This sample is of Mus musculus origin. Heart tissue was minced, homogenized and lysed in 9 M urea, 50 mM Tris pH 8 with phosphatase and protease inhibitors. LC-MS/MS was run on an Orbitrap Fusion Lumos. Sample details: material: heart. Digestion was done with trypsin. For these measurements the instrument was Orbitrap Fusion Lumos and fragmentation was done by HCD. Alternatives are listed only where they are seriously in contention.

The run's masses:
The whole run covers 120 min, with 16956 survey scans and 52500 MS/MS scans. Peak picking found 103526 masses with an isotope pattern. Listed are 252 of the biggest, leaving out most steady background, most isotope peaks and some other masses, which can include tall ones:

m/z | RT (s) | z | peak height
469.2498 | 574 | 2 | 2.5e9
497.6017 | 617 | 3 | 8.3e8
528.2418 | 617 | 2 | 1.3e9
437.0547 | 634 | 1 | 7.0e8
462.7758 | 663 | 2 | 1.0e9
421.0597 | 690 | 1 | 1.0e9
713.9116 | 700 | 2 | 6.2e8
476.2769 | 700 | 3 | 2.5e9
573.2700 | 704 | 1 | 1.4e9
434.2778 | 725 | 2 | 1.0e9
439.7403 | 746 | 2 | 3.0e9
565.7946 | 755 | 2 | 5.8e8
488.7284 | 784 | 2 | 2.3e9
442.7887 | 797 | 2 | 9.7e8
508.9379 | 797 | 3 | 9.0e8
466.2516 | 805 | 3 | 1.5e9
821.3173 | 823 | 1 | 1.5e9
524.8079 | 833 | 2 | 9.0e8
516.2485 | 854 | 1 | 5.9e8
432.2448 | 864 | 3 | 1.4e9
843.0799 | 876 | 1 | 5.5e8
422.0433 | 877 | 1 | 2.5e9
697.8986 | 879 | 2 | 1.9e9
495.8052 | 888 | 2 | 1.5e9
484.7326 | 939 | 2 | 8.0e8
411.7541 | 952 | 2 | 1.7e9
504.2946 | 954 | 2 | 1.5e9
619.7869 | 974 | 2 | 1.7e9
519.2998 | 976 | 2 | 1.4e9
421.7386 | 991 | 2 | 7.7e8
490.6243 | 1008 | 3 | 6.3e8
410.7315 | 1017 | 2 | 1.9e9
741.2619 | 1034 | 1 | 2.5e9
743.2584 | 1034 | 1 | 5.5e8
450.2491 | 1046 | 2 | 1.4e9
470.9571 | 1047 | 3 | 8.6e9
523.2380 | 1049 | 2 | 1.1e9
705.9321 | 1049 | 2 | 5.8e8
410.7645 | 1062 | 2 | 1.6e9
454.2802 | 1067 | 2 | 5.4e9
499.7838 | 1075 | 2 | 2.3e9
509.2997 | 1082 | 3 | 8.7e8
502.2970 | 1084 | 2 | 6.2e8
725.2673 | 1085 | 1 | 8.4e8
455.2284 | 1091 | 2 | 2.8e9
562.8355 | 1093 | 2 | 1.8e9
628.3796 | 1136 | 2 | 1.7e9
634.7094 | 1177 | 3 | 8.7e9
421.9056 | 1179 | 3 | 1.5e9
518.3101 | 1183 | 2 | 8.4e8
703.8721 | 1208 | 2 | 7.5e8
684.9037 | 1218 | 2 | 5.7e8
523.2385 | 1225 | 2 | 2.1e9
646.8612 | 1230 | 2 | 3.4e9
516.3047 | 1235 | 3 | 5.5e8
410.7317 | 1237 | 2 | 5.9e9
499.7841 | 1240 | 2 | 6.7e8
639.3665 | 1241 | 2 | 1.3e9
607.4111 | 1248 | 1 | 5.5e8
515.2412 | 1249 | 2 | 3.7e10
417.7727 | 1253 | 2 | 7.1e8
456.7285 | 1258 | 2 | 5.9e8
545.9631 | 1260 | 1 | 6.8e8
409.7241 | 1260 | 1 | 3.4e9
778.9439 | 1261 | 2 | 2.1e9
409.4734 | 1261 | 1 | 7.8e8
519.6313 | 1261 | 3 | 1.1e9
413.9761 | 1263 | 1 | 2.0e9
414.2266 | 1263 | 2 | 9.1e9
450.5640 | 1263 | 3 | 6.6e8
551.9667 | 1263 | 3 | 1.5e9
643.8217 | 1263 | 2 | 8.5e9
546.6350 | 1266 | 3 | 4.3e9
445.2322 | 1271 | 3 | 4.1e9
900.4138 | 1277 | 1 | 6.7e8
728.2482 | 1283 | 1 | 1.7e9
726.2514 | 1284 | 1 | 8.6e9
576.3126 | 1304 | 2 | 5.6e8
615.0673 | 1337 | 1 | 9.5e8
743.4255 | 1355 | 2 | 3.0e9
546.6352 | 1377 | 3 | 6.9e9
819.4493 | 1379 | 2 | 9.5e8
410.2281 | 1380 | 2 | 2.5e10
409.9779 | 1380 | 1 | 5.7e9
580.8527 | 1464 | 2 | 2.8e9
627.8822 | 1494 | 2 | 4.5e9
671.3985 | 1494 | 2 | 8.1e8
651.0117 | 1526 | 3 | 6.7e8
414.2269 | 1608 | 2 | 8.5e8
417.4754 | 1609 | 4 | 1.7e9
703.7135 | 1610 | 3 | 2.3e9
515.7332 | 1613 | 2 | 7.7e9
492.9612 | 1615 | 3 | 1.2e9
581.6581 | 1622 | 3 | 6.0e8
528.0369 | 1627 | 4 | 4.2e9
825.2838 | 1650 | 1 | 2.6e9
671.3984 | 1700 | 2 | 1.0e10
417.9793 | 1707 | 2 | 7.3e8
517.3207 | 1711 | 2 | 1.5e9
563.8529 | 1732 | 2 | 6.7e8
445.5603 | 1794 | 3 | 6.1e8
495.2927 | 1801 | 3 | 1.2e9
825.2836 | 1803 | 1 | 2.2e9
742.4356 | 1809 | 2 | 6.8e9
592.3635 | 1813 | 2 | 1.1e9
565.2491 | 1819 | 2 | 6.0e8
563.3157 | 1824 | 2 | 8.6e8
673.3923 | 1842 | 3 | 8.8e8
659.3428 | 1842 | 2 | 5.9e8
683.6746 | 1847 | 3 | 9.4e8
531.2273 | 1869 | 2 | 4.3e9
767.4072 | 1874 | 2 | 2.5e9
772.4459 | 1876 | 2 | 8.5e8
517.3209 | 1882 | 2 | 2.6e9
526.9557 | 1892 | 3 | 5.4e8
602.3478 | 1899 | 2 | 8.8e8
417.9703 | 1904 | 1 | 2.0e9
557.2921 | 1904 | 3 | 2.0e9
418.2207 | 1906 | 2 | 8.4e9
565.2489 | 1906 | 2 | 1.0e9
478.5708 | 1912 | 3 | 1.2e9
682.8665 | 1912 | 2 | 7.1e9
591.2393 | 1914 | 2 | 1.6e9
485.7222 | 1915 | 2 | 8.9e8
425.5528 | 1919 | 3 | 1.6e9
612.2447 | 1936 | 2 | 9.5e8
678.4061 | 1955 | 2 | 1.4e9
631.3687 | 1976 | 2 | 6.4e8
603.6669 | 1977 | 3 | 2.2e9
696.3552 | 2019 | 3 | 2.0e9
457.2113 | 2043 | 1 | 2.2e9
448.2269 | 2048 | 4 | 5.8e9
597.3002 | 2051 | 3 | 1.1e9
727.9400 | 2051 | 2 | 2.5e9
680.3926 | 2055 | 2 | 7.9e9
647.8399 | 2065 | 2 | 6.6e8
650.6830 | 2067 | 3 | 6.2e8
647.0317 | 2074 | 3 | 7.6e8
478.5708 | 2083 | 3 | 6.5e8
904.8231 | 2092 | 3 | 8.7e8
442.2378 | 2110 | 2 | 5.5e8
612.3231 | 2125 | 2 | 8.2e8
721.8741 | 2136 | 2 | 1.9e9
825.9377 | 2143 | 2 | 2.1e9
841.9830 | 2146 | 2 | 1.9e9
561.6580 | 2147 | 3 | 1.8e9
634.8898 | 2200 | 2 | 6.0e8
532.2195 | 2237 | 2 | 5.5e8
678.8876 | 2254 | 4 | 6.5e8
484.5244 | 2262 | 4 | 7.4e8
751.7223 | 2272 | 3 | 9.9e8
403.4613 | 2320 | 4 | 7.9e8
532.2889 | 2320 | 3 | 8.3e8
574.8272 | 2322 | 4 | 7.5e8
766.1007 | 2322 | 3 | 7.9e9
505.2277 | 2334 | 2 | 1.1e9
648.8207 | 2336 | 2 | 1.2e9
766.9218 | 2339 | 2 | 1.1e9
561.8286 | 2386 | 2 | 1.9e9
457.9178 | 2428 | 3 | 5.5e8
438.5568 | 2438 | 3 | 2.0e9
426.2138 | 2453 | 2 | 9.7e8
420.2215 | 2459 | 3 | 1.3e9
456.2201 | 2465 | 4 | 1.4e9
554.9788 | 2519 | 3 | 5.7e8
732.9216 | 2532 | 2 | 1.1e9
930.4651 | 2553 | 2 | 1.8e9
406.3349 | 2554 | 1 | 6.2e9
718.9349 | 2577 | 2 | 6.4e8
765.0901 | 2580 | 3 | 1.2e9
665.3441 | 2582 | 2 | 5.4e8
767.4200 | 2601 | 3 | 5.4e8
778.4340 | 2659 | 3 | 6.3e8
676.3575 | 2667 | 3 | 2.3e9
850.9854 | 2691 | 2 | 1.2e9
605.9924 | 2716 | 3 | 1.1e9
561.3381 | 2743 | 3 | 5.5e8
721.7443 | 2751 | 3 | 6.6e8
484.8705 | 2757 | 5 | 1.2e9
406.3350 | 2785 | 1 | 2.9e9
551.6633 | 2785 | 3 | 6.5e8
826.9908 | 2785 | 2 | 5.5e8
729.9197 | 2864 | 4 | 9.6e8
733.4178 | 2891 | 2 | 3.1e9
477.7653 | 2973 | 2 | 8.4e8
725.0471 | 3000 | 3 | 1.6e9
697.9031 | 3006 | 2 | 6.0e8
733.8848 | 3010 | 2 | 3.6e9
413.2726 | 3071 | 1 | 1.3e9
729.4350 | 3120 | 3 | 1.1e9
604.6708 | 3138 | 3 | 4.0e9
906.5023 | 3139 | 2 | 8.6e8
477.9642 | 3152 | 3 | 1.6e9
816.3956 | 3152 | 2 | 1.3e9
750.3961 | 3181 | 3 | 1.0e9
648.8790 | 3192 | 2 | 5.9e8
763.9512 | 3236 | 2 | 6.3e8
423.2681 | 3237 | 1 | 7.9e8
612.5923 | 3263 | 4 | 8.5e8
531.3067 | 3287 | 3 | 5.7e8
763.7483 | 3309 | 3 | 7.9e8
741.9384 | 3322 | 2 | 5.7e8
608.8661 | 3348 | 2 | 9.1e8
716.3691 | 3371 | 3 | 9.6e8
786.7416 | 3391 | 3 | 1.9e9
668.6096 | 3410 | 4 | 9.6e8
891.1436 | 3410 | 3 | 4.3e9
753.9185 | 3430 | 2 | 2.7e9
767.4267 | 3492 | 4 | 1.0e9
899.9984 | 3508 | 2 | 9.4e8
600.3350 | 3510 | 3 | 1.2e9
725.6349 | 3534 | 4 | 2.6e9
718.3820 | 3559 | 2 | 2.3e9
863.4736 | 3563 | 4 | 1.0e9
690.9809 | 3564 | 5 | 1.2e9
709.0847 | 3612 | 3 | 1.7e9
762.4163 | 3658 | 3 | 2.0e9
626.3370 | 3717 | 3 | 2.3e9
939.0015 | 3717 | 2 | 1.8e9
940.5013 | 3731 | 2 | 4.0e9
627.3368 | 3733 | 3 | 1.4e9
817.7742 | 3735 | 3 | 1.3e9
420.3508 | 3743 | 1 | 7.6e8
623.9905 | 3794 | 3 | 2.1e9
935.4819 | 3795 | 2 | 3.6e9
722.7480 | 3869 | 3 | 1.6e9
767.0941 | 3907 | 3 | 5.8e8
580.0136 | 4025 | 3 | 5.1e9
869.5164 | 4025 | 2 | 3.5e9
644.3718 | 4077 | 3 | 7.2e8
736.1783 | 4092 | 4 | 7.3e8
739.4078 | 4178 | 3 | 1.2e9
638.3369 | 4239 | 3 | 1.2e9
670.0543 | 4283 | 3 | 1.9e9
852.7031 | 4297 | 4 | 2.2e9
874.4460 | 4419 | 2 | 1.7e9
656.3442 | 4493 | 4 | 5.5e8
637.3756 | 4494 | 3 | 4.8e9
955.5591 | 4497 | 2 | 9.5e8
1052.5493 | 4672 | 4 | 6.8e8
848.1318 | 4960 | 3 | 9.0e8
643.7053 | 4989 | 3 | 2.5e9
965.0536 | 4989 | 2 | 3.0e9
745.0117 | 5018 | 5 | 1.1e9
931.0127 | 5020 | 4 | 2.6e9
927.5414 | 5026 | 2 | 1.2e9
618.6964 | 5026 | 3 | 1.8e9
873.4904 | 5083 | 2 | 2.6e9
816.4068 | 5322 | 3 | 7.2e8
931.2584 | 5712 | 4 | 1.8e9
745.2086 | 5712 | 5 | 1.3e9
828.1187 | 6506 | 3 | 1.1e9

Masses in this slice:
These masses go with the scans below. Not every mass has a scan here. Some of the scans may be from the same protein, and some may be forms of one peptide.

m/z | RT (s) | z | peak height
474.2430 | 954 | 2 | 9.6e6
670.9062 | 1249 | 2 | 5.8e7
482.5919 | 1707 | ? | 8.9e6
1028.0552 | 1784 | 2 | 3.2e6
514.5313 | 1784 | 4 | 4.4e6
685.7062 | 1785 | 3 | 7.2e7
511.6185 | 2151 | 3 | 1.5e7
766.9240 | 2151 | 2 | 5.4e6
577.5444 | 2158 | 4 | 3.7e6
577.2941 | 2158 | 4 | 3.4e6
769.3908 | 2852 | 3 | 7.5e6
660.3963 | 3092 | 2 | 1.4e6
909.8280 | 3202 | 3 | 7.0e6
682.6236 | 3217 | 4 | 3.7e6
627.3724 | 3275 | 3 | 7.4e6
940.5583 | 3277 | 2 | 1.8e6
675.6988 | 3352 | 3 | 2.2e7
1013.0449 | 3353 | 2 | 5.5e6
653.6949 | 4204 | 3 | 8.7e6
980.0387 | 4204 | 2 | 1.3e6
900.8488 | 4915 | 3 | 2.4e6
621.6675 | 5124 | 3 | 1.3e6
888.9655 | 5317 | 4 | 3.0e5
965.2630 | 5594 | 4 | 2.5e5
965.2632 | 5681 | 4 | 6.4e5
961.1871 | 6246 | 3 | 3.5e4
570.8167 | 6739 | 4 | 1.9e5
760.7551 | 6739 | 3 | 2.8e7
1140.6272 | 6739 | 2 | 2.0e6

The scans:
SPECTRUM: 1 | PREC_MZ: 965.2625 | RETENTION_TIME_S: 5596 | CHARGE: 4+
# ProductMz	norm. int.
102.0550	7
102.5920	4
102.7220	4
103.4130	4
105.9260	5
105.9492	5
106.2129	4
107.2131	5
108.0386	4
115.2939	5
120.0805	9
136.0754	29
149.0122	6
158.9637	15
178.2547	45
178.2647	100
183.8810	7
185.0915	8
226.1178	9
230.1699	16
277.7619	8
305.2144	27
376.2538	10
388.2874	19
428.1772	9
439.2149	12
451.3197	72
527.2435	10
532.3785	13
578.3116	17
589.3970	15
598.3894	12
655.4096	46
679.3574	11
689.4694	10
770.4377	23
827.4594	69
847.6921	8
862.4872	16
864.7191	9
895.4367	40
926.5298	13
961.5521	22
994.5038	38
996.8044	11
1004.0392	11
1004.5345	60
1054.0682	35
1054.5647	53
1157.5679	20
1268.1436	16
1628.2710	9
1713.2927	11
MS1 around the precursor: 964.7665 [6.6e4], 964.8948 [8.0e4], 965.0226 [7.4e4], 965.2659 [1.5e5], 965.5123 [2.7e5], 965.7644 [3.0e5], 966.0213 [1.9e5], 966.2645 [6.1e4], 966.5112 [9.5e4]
Proposed peptide: (+304.21)-ASN(+0.98)TSEVYFDGVK(+304.21)VPSENVLGEVGDGFK(+304.21)
Confidence: 0.95
Source protein: Very long-chain specific acyl-CoA dehydrogenase, mitochondrial (Acadvl, P50544)
Fragment matches:
451.3197: y1
827.4594: y5
1004.5345: b13++
1054.5647: b14++ isotope
655.4096: y3
895.4367: b6
994.5038: b7
1054.0682: b14++
136.0754: Imm-Y
305.2144: whole tag
770.4377: y4
1157.5679: b8
578.3116: b3
589.3970: GVK(+304.21) internal
532.3785: VK(+304.21) internal
926.5298: y6
598.3894: y2
679.3574: b4
376.2538: b1
527.2435: PSENV internal
428.1772: PSEN internal
120.0805: Imm-F
185.0915: PS internal
102.0550: Imm-E

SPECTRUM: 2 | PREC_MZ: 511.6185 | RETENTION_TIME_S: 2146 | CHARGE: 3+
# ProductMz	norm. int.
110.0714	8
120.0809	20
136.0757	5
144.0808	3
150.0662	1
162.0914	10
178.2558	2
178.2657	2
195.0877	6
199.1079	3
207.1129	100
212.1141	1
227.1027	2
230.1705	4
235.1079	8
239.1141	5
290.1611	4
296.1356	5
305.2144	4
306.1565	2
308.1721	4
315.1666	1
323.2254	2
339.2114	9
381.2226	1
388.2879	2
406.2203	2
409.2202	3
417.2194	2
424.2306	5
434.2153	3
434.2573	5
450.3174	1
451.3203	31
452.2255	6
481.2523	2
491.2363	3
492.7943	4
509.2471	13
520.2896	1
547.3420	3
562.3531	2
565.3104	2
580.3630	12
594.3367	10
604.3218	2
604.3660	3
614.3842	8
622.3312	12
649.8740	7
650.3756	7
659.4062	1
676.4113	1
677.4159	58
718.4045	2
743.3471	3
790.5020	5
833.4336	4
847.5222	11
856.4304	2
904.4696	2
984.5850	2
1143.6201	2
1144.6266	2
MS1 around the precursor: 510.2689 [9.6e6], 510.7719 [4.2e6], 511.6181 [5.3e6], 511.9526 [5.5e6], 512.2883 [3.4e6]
Proposed peptide: SFGGVTHGLPEK(+304.21)
Confidence: 0.99
Source protein: Very long-chain specific acyl-CoA dehydrogenase, mitochondrial (Acadvl, P50544)
Fragment matches:
207.1129: a2
677.4159: y3
451.3203: y1
120.0809: Imm-F
580.3630: y2
847.5222: y5
339.2114: y3++
110.0714: Imm-H
235.1079: b2
650.3756: y10++ isotope
649.8740: y10++
195.0877: HG internal
296.1356: THG internal
239.1141: TH internal
790.5020: y4
492.7943: y6++
308.1721: HGL internal
305.2144: whole tag
199.1079: PE-CO internal
409.2202: THGL internal
743.3471: b8
562.3531: y2-H2O
227.1027: PE internal
856.4304: b9
984.5850: y6
659.4062: y3-H2O
315.1666: GGVT internal

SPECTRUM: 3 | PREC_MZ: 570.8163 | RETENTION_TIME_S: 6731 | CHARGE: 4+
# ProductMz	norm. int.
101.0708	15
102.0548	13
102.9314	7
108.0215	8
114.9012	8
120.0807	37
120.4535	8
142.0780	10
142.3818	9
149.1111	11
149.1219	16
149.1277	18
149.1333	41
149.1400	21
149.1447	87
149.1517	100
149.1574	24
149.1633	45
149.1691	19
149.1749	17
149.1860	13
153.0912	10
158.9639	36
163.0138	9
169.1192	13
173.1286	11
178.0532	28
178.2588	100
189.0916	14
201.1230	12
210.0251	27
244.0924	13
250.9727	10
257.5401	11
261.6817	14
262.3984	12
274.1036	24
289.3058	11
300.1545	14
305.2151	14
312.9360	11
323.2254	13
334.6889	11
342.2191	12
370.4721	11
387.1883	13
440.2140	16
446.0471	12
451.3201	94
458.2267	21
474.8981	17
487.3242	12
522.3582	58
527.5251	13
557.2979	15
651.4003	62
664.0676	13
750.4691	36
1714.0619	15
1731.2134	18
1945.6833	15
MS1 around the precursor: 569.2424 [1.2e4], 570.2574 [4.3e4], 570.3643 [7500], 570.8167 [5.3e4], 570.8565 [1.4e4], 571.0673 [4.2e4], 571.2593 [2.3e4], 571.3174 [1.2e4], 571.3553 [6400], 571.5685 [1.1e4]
Proposed peptide: SGELAVQALDQFATVVEAK(+304.21)
Confidence: 0.90
Source protein: Very long-chain specific acyl-CoA dehydrogenase, mitochondrial (Acadvl, P50544)
Fragment matches:
451.3201: y1
651.4003: y3
522.3582: y2
120.0807: Imm-F
750.4691: y4
274.1036: b3
458.2267: b5
440.2140: b5-H2O
101.0708: Imm-Q
557.2979: b6
305.2151: whole tag
300.1545: GEL internal
261.6817: y2++
387.1883: b4
102.0548: Imm-E

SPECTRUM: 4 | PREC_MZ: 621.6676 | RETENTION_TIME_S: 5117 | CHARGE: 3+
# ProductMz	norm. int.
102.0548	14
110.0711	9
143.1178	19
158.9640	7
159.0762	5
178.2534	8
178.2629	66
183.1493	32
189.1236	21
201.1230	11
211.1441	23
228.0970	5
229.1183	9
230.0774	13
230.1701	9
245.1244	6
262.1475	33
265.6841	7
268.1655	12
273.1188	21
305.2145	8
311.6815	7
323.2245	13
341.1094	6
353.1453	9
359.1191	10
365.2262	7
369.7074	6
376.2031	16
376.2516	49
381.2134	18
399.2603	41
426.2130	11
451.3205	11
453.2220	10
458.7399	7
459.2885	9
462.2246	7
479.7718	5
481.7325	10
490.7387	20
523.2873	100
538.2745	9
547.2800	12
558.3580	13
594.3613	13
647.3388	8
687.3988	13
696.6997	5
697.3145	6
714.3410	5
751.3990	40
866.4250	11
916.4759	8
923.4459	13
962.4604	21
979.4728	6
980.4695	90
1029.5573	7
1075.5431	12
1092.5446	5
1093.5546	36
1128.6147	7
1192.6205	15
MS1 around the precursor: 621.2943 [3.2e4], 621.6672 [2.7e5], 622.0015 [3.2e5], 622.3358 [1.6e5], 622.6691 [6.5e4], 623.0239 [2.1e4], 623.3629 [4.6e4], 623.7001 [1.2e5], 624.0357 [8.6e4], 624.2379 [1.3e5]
Proposed peptide: (+304.21)-AM(+15.99)VEN(+0.98)GGLVTGNPLGI
Confidence: 0.99
Source protein: Very long-chain specific acyl-CoA dehydrogenase, mitochondrial (Acadvl, P50544)
Fragment matches:
523.2873: b2
980.4695: b7
376.2516: b1
399.2603: y4
751.3990: b4
1093.5546: b8
183.1493: PL-CO internal
211.1441: PL internal
189.1236: y2
273.1188: TGN internal
962.4604: b7-H2O
1192.6205: b9
102.0548: Imm-E
923.4459: b6
594.3613: a3
230.0774: N(+0.98)GG internal
687.3988: b4-CH4SO
558.3580: b3-CH4SO
1075.5431: b8-H2O
268.1655: PLG internal
201.1230: VT internal
866.4250: b5
359.1191: EN(+0.98)GG internal
459.2885: b2-CH4SO
229.1183: VE internal
305.2145: whole tag
916.4759: b7-CH4SO
1029.5573: b8-CH4SO
159.0762: TG internal

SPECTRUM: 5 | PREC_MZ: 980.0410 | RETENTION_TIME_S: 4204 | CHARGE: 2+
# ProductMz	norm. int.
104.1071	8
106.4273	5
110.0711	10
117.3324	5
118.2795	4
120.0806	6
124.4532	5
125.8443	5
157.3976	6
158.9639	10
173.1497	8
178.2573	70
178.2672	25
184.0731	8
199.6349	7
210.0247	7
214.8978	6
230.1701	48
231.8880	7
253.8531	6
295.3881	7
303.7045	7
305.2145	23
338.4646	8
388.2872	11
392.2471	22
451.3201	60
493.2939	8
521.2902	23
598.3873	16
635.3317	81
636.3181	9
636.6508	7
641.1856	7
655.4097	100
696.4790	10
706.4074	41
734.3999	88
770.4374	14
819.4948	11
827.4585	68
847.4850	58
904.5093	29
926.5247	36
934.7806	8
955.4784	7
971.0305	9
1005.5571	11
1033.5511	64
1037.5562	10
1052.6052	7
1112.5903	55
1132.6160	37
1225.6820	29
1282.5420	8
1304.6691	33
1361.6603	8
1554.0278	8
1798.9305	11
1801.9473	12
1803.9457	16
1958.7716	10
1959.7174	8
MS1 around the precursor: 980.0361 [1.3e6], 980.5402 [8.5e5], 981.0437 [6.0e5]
Against scan 1, this peptide measures about 1898.95 Da lighter. Recurring here: that scan's y1, y2, y3, y4, y5 and y6.
Proposed peptide: (+304.21)-SENVLGEVGDGFK(+304.21)
Confidence: 0.99
Source protein: Very long-chain specific acyl-CoA dehydrogenase, mitochondrial (Acadvl, P50544)
Fragment matches:
655.4097: y3
734.3999: b4
635.3317: b3
827.4585: y5
1033.5511: b7
451.3201: y1
847.4850: b5
1112.5903: y8
706.4074: a4
1132.6160: b8
926.5247: y6
1304.6691: b10
1225.6820: y9
904.5093: b6
521.2902: b2
305.2145: whole tag
392.2471: b1
598.3873: y2
770.4374: y4
819.4948: a5
1005.5571: a7
1037.5562: y7-H2O
971.0305: precursor-H2O++
493.2939: a2
120.0806: Imm-F

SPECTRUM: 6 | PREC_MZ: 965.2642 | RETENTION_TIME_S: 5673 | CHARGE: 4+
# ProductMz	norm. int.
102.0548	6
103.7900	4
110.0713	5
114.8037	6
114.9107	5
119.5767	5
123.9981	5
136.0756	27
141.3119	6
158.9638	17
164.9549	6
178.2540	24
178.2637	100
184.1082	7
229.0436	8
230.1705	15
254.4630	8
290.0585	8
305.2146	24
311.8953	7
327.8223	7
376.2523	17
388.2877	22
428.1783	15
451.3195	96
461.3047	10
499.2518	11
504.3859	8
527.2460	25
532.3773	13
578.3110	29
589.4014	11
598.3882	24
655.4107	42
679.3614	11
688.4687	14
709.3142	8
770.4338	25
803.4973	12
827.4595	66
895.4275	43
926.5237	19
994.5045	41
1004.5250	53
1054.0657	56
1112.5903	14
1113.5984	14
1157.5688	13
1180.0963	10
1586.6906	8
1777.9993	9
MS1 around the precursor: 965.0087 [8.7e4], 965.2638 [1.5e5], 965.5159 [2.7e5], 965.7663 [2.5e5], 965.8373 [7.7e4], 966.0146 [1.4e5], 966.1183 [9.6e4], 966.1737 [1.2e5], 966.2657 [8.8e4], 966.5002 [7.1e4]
The same precursor as scan 1. Recurring here: that scan's b13++, b14++, y1, y2, y3, y4, y5 and y6.
Proposed peptide: (+304.21)-ASN(+0.98)TSEVYFDGVK(+304.21)VPSENVLGEVGDGFK(+304.21)
Confidence: 0.95
Source protein: Very long-chain specific acyl-CoA dehydrogenase, mitochondrial (Acadvl, P50544)
Fragment matches:
451.3195: y1
827.4595: y5
1054.0657: b14++
1004.5250: b13++
895.4275: b6
655.4107: y3
994.5045: b7
578.3110: b3
136.0756: Imm-Y
770.4338: y4
527.2460: PSENV internal
305.2146: whole tag
598.3882: y2
926.5237: y6
376.2523: b1
428.1783: PSEN internal
688.4687: GVK(+304.21)V internal
1113.5984: y8 isotope
1112.5903: y8
1157.5688: b8
532.3773: VK(+304.21) internal
589.4014: GVK(+304.21) internal
679.3614: b4
504.3859: VK(+304.21)-CO internal
102.0548: Imm-E

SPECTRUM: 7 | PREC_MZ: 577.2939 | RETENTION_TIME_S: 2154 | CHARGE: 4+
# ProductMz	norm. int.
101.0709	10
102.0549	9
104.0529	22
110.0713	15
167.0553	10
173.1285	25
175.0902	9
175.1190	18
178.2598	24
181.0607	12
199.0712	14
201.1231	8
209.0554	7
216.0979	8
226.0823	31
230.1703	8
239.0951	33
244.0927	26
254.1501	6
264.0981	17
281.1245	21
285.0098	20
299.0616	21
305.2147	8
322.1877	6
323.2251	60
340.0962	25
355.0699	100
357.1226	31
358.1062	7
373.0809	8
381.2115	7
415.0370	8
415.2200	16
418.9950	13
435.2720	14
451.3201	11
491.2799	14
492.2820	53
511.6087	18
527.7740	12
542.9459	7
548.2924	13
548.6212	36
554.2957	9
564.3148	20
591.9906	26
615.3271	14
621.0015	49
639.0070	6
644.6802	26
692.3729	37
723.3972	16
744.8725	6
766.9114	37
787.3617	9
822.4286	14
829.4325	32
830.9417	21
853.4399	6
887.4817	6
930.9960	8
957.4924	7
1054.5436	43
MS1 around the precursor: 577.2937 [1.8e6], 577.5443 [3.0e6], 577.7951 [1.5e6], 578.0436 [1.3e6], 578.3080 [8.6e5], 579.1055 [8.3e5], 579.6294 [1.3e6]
Proposed peptide: (+304.21)-ENMASLQSSPQHQELFR
Confidence: 0.99
Source protein: Very long-chain specific acyl-CoA dehydrogenase, mitochondrial (Acadvl, P50544)
Fragment matches:
1054.5436: y8
692.3729: y5
829.4325: y6
104.0529: Imm-M
564.3148: y4
175.1190: y1
415.2200: y6++
110.0713: Imm-H
435.2720: y3
527.7740: y8++
101.0709: Imm-Q
102.0549: Imm-E
305.2147: whole tag
957.4924: y7
322.1877: y2

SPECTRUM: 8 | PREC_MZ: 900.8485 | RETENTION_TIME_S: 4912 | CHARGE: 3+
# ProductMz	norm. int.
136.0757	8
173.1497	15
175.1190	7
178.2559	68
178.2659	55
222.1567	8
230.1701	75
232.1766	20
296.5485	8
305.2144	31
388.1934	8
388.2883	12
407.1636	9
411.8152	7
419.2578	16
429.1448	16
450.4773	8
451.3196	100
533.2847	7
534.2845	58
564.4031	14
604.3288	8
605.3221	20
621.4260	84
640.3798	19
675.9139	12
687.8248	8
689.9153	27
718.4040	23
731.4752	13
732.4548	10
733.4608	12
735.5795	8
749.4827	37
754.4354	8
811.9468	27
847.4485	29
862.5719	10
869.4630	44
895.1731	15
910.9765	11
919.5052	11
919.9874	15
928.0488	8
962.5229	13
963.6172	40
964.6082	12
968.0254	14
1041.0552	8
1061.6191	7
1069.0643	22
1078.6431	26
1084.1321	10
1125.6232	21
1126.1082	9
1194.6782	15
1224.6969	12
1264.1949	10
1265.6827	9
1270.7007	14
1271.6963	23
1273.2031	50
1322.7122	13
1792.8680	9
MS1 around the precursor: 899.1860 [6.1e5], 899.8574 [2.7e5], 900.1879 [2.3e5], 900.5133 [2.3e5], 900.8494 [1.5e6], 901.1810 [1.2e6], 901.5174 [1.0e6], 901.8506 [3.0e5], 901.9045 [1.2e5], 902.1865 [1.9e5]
Proposed peptide: (+304.21)-NDALEK(+304.21)VEDDTLQGLK(+304.21)
Confidence: 0.99
Source protein: Very long-chain specific acyl-CoA dehydrogenase, mitochondrial (Acadvl, P50544)
Fragment matches:
451.3196: y1
621.4260: y3
534.2845: b2
869.4630: b10++
963.6172: y6
749.4827: y4
305.2144: whole tag
847.4485: b5
689.9153: b7++
811.9468: b9++
1078.6431: y7
718.4040: b4
1069.0643: b14++
605.3221: b3
640.3798: b6++
419.2578: b1
919.9874: b11++
895.1731: precursor-NH3+++
564.4031: y2
1322.7122: y9
731.4752: y4-H2O
910.9765: b11-H2O++
732.4548: y4-NH3
1084.1321: y14++
862.5719: y5
754.4354: b8++
1061.6191: y7-NH3

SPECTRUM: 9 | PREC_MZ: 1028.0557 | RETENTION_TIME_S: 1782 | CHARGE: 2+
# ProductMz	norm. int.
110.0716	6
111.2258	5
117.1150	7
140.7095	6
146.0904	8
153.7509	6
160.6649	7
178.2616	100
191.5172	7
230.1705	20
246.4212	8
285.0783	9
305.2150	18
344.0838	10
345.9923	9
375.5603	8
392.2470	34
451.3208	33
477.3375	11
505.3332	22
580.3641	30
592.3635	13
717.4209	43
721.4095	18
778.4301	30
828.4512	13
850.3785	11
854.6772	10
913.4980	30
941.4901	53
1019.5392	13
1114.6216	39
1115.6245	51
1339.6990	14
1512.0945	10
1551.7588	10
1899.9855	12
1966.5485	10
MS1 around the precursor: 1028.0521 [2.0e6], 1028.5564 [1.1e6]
Proposed peptide: (+304.21)-SLSEGYPTAQHEK(+304.21)
Confidence: 0.99
Source protein: Very long-chain specific acyl-CoA dehydrogenase, mitochondrial (Acadvl, P50544)
Fragment matches:
941.4901: b6
1115.6245: y7 isotope
717.4209: y3
1114.6216: y7
392.2470: b1
451.3208: y1
913.4980: a6
580.3641: y2
778.4301: b5
505.3332: b2
721.4095: b4
305.2150: whole tag
1019.5392: precursor-NH3++
828.4512: y4-NH3
592.3635: b3
477.3375: a2
110.0716: Imm-H

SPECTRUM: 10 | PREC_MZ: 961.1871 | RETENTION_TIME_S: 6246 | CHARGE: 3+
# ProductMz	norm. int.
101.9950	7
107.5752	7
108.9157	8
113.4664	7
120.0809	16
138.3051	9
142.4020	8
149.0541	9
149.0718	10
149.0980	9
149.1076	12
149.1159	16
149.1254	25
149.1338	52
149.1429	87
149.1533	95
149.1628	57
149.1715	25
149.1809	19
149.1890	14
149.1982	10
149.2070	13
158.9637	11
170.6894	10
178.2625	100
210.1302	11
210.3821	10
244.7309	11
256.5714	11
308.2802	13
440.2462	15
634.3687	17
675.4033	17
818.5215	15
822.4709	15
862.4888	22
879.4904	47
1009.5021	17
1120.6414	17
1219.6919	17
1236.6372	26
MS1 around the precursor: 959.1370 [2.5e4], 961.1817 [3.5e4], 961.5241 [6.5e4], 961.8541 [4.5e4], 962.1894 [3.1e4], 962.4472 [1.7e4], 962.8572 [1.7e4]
Proposed peptide: (+304.21)-ELGAFGLQVPSELGGLGLSNTQYAR
Confidence: 0.90
Source protein: Very long-chain specific acyl-CoA dehydrogenase, mitochondrial (Acadvl, P50544)
Fragment matches:
879.4904: b6
1236.6372: y12
1219.6919: b9
675.4033: b4
1009.5021: y9
1120.6414: b8
120.0809: Imm-F
822.4709: b5

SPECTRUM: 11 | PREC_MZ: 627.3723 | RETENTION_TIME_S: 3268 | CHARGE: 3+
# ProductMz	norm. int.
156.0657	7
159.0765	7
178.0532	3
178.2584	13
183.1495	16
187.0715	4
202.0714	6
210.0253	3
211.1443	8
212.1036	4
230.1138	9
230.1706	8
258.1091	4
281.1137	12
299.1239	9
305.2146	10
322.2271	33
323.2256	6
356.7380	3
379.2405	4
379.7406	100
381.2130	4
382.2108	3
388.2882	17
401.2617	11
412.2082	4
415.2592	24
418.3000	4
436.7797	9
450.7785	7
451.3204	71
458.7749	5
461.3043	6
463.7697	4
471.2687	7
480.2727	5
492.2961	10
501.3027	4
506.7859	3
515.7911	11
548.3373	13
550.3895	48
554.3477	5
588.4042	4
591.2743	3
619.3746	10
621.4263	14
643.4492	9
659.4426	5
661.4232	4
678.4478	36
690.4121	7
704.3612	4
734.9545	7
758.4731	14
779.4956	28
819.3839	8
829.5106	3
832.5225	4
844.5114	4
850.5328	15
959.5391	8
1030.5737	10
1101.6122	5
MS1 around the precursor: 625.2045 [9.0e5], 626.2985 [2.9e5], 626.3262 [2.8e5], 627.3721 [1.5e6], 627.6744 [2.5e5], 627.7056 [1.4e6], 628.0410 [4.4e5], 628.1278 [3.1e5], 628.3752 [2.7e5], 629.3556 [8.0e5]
Proposed peptide: (+304.21)-TPIK(+100.02)DAATGAVK(+304.21)
Confidence: 0.90
Source protein: Very long-chain specific acyl-CoA dehydrogenase, mitochondrial (Acadvl, P50544)
Fragment matches:
451.3204: y1
550.3895: y2
678.4478: y4
779.4956: y5
850.5328: y6
621.4263: y3
515.7911: b6++
1030.5737: b6
305.2146: whole tag
230.1138: ATG internal
959.5391: b5
471.2687: b5-H2O++
1101.6122: b7
480.2727: b5++
258.1091: DAA internal
844.5114: b4
212.1036: ATG-H2O internal
832.5225: y6-H2O
661.4232: y4-NH3
588.4042: a3
506.7859: b6-H2O++

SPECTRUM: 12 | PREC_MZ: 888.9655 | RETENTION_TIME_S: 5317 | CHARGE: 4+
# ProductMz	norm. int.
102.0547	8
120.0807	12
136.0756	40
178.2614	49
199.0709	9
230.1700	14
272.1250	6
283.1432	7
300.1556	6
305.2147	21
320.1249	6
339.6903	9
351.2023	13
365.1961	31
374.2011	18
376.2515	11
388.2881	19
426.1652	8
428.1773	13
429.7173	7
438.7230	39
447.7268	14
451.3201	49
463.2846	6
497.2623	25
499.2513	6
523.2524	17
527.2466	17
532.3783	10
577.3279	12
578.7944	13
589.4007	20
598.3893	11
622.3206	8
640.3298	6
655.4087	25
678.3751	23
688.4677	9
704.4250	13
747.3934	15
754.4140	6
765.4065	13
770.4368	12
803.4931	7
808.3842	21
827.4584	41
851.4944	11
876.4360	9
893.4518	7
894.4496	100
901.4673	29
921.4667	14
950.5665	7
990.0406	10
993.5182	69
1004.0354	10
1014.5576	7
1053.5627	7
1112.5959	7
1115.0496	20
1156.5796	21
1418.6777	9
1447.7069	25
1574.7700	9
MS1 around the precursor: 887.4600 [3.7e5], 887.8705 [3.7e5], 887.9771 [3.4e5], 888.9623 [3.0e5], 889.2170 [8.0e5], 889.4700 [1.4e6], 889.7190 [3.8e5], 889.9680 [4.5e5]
Compared with scan 1, the neutral mass is about 305.19 Da lighter. Shared peaks include scan 1's y1, y2, y3, y4 and y5. Shifted by that mass, divided by the ion's charge: that scan's b14++ to 901.4673.
Proposed peptide: ASNTSEVYFDGVK(+304.21)VPSENVLGEVGDGFK(+304.21)
Confidence: 0.90
Source protein: Very long-chain specific acyl-CoA dehydrogenase, mitochondrial (Acadvl, P50544)
Fragment matches:
993.5182: b16++
451.3201: y1
827.4584: y5
136.0756: Imm-Y
901.4673: b14++
655.4087: y3
305.2147: whole tag
1115.0496: b18++
589.4007: GVK(+304.21) internal
527.2466: PSENV internal
704.4250: DGVK(+304.21) internal
428.1773: PSEN internal
770.4368: y4
120.0807: Imm-F
598.3893: y2
688.4677: GVK(+304.21)V internal
426.1652: YFD internal
102.0547: Imm-E
1112.5959: y8
640.3298: PSENVL internal
300.1556: LGE internal
320.1249: FDG internal
272.1250: DGV internal

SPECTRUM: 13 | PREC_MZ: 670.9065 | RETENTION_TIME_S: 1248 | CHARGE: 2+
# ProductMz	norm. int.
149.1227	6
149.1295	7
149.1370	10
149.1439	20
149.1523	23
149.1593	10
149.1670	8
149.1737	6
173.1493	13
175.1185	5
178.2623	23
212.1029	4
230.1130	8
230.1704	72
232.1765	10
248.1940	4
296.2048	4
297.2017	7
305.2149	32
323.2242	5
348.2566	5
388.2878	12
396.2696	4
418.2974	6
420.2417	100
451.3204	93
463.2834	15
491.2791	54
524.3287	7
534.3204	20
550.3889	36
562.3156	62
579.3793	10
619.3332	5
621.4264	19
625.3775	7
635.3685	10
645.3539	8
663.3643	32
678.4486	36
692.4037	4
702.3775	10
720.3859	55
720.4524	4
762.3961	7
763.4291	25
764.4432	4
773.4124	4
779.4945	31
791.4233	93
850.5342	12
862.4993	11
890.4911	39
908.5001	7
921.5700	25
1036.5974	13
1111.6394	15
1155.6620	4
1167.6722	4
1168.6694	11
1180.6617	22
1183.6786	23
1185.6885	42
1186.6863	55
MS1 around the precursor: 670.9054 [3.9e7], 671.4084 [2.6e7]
Against scan 11, the neutral mass is about 539.30 Da lighter. Shared peaks include scan 11's y1, y2, y3, y4, y5 and y6. Shifted by that mass: scan 11's b5 to 420.2417 (b1 here), b6 to 491.2791 (b2 here), b7 to 562.3156 (b3 here).
Proposed peptide: (+304.21)-DAATGAVK(+304.21)
Confidence: 0.99
Source protein: Very long-chain specific acyl-CoA dehydrogenase, mitochondrial (Acadvl, P50544)
Fragment matches:
420.2417: b1
451.3204: y1
791.4233: b6
562.3156: b3
720.3859: b5
491.2791: b2
890.4911: b7
678.4486: y4
550.3889: y2
305.2149: whole tag
663.3643: b4
779.4945: y5
921.5700: y7
763.4291: a6
534.3204: a3
621.4264: y3
463.2834: a2
850.5342: y6
862.4993: a7
702.3775: b5-H2O
635.3685: a4
645.3539: b4-H2O
230.1130: ATG internal
212.1029: ATG-H2O internal
773.4124: b6-H2O

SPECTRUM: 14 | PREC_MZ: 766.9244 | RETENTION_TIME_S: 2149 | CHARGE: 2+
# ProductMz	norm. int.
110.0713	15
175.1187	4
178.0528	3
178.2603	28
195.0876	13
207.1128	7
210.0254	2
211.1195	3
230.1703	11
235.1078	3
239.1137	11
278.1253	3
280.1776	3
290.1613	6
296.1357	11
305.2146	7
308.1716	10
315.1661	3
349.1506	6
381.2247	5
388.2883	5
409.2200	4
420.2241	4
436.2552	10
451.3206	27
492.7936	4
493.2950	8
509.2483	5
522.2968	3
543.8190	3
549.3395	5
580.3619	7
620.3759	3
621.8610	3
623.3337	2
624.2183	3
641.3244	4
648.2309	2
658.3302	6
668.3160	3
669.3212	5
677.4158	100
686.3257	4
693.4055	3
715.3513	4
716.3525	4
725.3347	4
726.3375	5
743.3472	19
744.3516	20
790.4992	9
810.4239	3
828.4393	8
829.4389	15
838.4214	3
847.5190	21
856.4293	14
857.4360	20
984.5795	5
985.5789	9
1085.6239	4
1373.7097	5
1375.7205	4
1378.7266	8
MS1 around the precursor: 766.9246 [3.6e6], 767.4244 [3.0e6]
The same neutral mass as scan 2, in a different charge state and at about the same time. Recurring here: that scan's b9, y1, y2, y3, y4, y5, y6 and y6++.
Proposed peptide: SFGGVTHGLPEK(+304.21)
Confidence: 0.99
Source protein: Very long-chain specific acyl-CoA dehydrogenase, mitochondrial (Acadvl, P50544)
Fragment matches:
677.4158: y3
451.3206: y1
847.5190: y5
743.3472: b8
110.0713: Imm-H
856.4293: b9
195.0876: HG internal
296.1357: THG internal
239.1137: TH internal
308.1716: HGL internal
790.4992: y4
828.4393: a9
580.3619: y2
305.2146: whole tag
207.1128: a2
658.3302: a7
349.1506: b4
984.5795: y6
686.3257: b7
492.7936: y6++
409.2200: THGL internal
1085.6239: y7
725.3347: b8-H2O
715.3513: a8
668.3160: b7-H2O
838.4214: b9-H2O
211.1195: TH-CO internal
235.1078: b2
315.1661: GGVT internal
278.1253: THG-H2O internal

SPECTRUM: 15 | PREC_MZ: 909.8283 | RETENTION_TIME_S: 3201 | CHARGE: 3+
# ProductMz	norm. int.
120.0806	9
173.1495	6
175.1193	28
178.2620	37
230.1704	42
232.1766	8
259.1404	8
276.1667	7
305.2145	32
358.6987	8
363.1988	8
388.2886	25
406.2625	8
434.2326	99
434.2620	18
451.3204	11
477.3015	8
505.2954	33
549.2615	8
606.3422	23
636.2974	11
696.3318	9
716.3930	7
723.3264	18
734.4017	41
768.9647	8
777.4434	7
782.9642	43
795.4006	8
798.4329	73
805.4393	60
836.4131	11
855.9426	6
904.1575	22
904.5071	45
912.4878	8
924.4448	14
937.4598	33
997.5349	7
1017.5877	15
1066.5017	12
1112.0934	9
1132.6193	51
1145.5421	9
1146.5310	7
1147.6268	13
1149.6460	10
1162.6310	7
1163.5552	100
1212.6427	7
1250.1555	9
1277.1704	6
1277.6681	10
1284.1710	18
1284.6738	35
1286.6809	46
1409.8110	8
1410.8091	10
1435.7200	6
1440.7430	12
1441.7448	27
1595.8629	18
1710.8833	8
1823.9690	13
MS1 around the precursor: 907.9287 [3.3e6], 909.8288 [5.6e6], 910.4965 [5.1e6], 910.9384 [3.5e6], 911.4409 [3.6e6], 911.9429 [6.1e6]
Proposed peptide: (+304.21)-EATQAVLDK(+304.21)PETLSSDASTR
Confidence: 0.99
Source protein: Very long-chain specific acyl-CoA dehydrogenase, mitochondrial (Acadvl, P50544)
Fragment matches:
1163.5552: y11
434.2326: y4
798.4329: y12++
805.4393: b5
1132.6193: b8
904.5071: b6
782.9642: b9++
734.4017: b4
937.4598: y9
505.2954: b2
305.2145: whole tag
175.1193: y1
606.3422: b3
904.1575: precursor-NH3+++
434.2620: b1
723.3264: y7
1595.8629: y12
1017.5877: b7
1147.6268: b16++
1823.9690: y14
1066.5017: y10
836.4131: y8
636.2974: y6
1277.6681: b19++ isotope
1145.5421: y11-H2O
1112.0934: y18++
363.1988: y3
406.2625: a1
1710.8833: y13
912.4878: y14++
549.2615: y5
259.1404: y2-NH3
477.3015: a2
1146.5310: y11-NH3
997.5349: y16++
276.1667: y2
777.4434: a5
716.3930: b4-H2O
855.9426: y13++
1277.1704: b19++

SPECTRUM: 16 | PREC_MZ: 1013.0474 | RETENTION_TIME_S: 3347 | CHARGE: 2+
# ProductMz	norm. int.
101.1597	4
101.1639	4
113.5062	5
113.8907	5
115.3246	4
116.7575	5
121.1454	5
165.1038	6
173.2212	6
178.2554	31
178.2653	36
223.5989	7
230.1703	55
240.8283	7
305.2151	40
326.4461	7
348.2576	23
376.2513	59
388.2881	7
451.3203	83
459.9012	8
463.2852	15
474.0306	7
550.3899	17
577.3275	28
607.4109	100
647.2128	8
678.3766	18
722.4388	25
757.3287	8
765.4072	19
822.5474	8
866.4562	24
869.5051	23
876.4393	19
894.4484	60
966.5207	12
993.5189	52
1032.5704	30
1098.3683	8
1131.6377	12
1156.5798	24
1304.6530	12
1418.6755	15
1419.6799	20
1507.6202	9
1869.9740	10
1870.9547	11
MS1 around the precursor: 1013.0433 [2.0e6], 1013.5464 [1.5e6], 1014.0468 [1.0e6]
Proposed peptide: (+304.21)-ASNTSEVYFDGVK(+304.21)
Confidence: 0.99
Source protein: Very long-chain specific acyl-CoA dehydrogenase, mitochondrial (Acadvl, P50544)
Fragment matches:
607.4109: y3
451.3203: y1
894.4484: b6
376.2513: b1
993.5189: b7
305.2151: whole tag
1032.5704: y6
577.3275: b3
722.4388: y4
1156.5798: b8
866.4562: a6
348.2576: a1
869.5051: y5
1419.6799: b10 isotope
765.4072: b5
876.4393: b6-H2O
678.3766: b4
550.3899: y2
463.2852: b2
1418.6755: b10
1131.6377: y7

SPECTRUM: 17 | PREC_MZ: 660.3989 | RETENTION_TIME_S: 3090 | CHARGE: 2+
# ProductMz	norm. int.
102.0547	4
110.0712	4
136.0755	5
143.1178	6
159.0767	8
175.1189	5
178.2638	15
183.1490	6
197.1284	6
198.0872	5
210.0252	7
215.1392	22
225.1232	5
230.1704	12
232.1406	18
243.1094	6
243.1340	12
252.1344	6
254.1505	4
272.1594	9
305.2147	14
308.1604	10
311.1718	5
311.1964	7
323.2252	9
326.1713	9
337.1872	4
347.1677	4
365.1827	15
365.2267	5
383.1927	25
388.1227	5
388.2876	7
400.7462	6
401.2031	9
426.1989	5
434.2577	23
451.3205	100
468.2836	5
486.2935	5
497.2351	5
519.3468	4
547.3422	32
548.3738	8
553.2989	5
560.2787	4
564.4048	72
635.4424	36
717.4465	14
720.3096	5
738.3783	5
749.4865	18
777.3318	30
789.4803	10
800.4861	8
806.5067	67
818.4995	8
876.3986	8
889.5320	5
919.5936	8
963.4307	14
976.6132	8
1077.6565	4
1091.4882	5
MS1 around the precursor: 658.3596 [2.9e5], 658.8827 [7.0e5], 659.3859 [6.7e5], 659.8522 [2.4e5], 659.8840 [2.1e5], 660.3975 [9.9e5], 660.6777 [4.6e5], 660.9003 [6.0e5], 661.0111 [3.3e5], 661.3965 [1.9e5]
Proposed peptide: ELTGLGNALK(+304.21)
Confidence: 0.99
Source protein: Very long-chain specific acyl-CoA dehydrogenase, mitochondrial (Acadvl, P50544)
Fragment matches:
451.3205: y1
564.4048: y2
806.5067: y5
635.4424: y3
383.1927: b4-H2O
215.1392: a2
749.4865: y4
305.2147: whole tag
243.1340: b2
789.4803: y5-NH3
401.2031: b4
326.1713: b3-H2O
272.1594: LTG internal
919.5936: y6
976.6132: y7
159.0767: TG internal
243.1094: GNA internal
553.2989: b6-H2O
225.1232: b2-H2O
738.3783: b8-H2O
254.1505: LTG-H2O internal
102.0547: a1
1077.6565: y8

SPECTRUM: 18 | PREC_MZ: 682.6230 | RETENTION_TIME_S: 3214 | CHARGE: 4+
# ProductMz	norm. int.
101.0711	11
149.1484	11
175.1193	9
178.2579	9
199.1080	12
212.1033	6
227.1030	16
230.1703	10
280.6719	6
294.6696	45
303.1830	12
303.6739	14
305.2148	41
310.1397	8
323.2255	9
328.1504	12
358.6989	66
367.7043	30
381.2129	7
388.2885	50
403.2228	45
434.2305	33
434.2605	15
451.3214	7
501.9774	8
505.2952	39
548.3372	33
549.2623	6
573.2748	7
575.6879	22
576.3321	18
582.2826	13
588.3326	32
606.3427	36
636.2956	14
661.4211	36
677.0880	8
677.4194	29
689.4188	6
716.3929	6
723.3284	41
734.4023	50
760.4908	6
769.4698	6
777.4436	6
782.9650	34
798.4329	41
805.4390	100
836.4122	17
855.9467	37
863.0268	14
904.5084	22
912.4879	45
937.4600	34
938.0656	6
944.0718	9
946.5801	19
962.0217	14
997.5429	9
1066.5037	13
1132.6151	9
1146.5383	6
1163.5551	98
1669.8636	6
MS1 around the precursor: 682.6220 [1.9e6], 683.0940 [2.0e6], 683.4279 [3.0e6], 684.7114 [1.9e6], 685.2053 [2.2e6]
Same neutral mass as scan 15, in a different charge state and at about the same time. The peaks in common include that scan's y8, y9, y10, y11, y12++, y13++, y14++ and y16++.
Proposed peptide: (+304.21)-EATQAVLDK(+304.21)PETLSSDASTR
Confidence: 0.99
Source protein: Very long-chain specific acyl-CoA dehydrogenase, mitochondrial (Acadvl, P50544)
Fragment matches:
805.4390: b5
1163.5551: y11
734.4023: b4
912.4879: y14++
305.2148: whole tag
723.3284: y7
798.4329: y12++
505.2952: b2
855.9467: y13++
661.4211: LDK(+304.21) internal
606.3427: b3
782.9650: b9++
937.4600: y9
548.3372: DK(+304.21) internal
588.3326: b3-H2O
904.5084: b6
836.4122: y8
227.1030: PE internal
434.2605: b1
636.2956: y6
962.0217: y15++
1066.5037: y10
582.2826: y11++
199.1080: PE-CO internal
328.1504: PET internal
101.0711: Imm-Q
175.1193: y1
997.5429: y16++
1132.6151: b8
310.1397: y6-NH3++
573.2748: y11-H2O++
760.4908: VLDK(+304.21) internal
716.3929: b4-H2O
777.4436: a5
549.2623: y5
1146.5383: y11-NH3

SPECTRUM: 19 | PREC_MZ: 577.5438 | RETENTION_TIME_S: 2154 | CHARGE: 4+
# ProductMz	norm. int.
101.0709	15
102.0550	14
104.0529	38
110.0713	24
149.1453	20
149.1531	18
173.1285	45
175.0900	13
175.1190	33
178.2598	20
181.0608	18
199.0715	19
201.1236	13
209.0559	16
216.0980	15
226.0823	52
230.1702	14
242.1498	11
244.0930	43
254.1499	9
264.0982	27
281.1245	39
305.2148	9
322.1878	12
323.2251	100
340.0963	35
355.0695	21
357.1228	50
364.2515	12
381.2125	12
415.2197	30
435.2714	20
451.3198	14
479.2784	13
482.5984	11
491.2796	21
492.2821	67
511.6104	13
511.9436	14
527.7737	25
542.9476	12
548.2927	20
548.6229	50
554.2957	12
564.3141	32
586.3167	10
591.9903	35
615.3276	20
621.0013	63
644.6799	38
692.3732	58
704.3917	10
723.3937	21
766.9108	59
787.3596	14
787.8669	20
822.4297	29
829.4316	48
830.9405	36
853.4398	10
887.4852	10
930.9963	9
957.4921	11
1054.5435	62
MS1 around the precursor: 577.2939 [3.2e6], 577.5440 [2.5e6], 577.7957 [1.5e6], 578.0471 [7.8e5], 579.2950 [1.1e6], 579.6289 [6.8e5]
Proposed peptide: (+304.21)-ENMASLQSSPQHQELFR with an M+1 precursor
Confidence: 0.95
Source protein: Very long-chain specific acyl-CoA dehydrogenase, mitochondrial (Acadvl, P50544)
Fragment matches:
1054.5435: y8
692.3732: y5
829.4316: y6
104.0529: Imm-M
175.1190: y1
564.3141: y4
415.2197: y6++
527.7737: y8++
110.0713: Imm-H
435.2714: y3
101.0709: Imm-Q
102.0550: Imm-E
322.1878: y2
957.4921: y7
305.2148: whole tag

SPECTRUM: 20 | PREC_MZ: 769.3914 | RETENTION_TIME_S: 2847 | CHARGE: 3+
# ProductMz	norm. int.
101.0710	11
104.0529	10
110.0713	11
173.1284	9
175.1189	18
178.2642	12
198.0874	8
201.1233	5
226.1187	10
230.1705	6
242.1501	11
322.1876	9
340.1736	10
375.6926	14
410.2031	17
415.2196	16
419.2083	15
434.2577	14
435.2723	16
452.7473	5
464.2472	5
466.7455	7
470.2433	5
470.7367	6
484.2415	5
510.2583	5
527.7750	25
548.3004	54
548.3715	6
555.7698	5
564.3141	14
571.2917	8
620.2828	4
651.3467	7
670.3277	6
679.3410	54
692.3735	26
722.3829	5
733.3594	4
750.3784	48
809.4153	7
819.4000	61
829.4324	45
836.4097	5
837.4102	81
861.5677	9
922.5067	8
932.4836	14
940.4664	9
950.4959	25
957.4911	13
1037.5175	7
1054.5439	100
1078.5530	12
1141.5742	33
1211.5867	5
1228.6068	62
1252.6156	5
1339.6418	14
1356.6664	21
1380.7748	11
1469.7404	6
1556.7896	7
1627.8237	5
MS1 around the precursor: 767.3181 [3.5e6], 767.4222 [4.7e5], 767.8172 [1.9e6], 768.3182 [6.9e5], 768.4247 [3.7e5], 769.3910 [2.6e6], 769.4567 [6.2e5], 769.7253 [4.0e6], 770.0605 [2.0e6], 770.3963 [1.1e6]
The same neutral mass as scan 7, at another charge, but 12 min later. Recurring here: scan 7's y3, y4, y5, y6, y6++, y7, y8 and y8++.
Proposed peptide: (+304.21)-ENMASLQSSPQHQELFR
Confidence: 0.99
Source protein: Very long-chain specific acyl-CoA dehydrogenase, mitochondrial (Acadvl, P50544)
Fragment matches:
1054.5439: y8
837.4102: b5
1228.6068: y10
819.4000: b5-H2O
548.3004: b2
679.3410: b3
750.3784: b4
829.4324: y6
1141.5742: y9
692.3735: y5
527.7750: y8++
950.4959: b6
1356.6664: y11
175.1189: y1
415.2196: y6++
435.2723: y3
434.2577: b1
564.3141: y4
932.4836: b6-H2O
1339.6418: y11-NH3
957.4911: y7
1078.5530: b7
242.1501: LQ internal
110.0713: Imm-H
101.0710: Imm-Q
226.1187: PQ internal
104.0529: Imm-M
322.1876: y2
173.1284: SL-CO internal
940.4664: y7-NH3
571.2917: y9++
809.4153: a5
651.3467: a3
1037.5175: y8-NH3
1556.7896: y13
470.7367: y7-NH3++
1469.7404: y12
670.3277: y11-NH3++
722.3829: a4
201.1233: SL internal
1627.8237: y14
1211.5867: y10-NH3
1252.6156: b9
470.2433: y7-H2O++
620.2828: PQHQE internal
733.3594: PQHQEL internal

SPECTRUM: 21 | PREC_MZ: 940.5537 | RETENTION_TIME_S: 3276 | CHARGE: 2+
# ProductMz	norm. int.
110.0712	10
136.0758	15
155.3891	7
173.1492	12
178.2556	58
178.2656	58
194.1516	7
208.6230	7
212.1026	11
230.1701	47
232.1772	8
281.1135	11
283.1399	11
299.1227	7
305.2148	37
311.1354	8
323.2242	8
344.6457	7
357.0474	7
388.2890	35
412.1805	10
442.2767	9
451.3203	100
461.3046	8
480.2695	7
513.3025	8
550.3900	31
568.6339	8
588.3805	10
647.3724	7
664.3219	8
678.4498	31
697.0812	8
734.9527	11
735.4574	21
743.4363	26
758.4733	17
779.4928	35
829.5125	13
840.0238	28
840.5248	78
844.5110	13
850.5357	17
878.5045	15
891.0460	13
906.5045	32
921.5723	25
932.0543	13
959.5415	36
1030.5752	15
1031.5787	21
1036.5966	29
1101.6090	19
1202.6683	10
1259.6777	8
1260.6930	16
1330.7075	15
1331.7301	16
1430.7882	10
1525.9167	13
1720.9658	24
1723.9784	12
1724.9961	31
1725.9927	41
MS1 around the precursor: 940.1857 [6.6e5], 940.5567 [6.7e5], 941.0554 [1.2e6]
The same neutral mass as scan 11, in a different charge state and at about the same time. The peaks in common include scan 11's b5, b6, b7, y1, y2, y4, y5 and y6.
Proposed peptide: (+304.21)-TPIK(+100.02)DAATGAVK(+304.21)
Confidence: 0.90
Source protein: Very long-chain specific acyl-CoA dehydrogenase, mitochondrial (Acadvl, P50544)
Fragment matches:
451.3203: y1
305.2148: whole tag
959.5415: b5
779.4928: y5
550.3900: y2
678.4498: y4
1036.5966: y8
921.5723: y7
1101.6090: b7
850.5357: y6
1330.7075: b10
1030.5752: b6
844.5110: b4
932.0543: precursor-NH3++
1202.6683: b8
1259.6777: b9

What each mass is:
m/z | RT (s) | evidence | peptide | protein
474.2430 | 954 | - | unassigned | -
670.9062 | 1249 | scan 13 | (+304.21)-DAATGAVK(+304.21) | Acadvl
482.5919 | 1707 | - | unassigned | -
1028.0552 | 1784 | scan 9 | (+304.21)-SLSEGYPTAQHEK(+304.21) | Acadvl
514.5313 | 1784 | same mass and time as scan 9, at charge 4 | (+304.21)-SLSEGYPTAQHEK(+304.21) | Acadvl
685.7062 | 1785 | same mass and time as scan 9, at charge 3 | (+304.21)-SLSEGYPTAQHEK(+304.21) | Acadvl
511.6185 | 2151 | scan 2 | SFGGVTHGLPEK(+304.21) | Acadvl
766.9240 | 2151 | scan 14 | SFGGVTHGLPEK(+304.21) | Acadvl
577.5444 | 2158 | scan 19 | (+304.21)-ENMASLQSSPQHQELFR with an M+1 precursor | Acadvl
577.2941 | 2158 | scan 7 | (+304.21)-ENMASLQSSPQHQELFR | Acadvl
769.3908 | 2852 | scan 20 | (+304.21)-ENMASLQSSPQHQELFR | Acadvl
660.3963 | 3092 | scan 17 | ELTGLGNALK(+304.21) | Acadvl
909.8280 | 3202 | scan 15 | (+304.21)-EATQAVLDK(+304.21)PETLSSDASTR | Acadvl
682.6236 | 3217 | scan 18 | (+304.21)-EATQAVLDK(+304.21)PETLSSDASTR | Acadvl
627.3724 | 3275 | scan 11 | (+304.21)-TPIK(+100.02)DAATGAVK(+304.21) | Acadvl
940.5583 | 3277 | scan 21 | (+304.21)-TPIK(+100.02)DAATGAVK(+304.21) | Acadvl
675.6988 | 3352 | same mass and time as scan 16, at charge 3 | (+304.21)-ASNTSEVYFDGVK(+304.21) | Acadvl
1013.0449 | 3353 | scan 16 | (+304.21)-ASNTSEVYFDGVK(+304.21) | Acadvl
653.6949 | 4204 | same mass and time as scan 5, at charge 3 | (+304.21)-SENVLGEVGDGFK(+304.21) | Acadvl
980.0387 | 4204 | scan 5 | (+304.21)-SENVLGEVGDGFK(+304.21) | Acadvl
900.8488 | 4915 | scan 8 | (+304.21)-NDALEK(+304.21)VEDDTLQGLK(+304.21) | Acadvl
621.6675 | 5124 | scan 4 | (+304.21)-AM(+15.99)VEN(+0.98)GGLVTGNPLGI | Acadvl
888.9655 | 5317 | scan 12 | ASNTSEVYFDGVK(+304.21)VPSENVLGEVGDGFK(+304.21) | Acadvl
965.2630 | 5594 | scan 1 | (+304.21)-ASN(+0.98)TSEVYFDGVK(+304.21)VPSENVLGEVGDGFK(+304.21) | Acadvl
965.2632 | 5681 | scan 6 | (+304.21)-ASN(+0.98)TSEVYFDGVK(+304.21)VPSENVLGEVGDGFK(+304.21) | Acadvl
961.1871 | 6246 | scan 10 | (+304.21)-ELGAFGLQVPSELGGLGLSNTQYAR | Acadvl
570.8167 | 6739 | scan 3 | SGELAVQALDQFATVVEAK(+304.21) | Acadvl
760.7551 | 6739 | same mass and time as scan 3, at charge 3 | SGELAVQALDQFATVVEAK(+304.21) | Acadvl
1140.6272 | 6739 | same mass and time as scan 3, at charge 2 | SGELAVQALDQFATVVEAK(+304.21) | Acadvl

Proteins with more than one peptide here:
- Scans 1, 2, 3, 4, 5, 6, 7, 8, 9, 10, 11, 12, 13, 14, 15, 16, 17, 18, 19, 20 and 21: 14 peptides of Very long-chain specific acyl-CoA dehydrogenase, mitochondrial (Acadvl, P50544). These scans cover residues 44-63, 123-163, 266-277, 288-299, 305-332, 484-493, 533-551, 589-601, 617-633 and 641-656 of its 656 residues.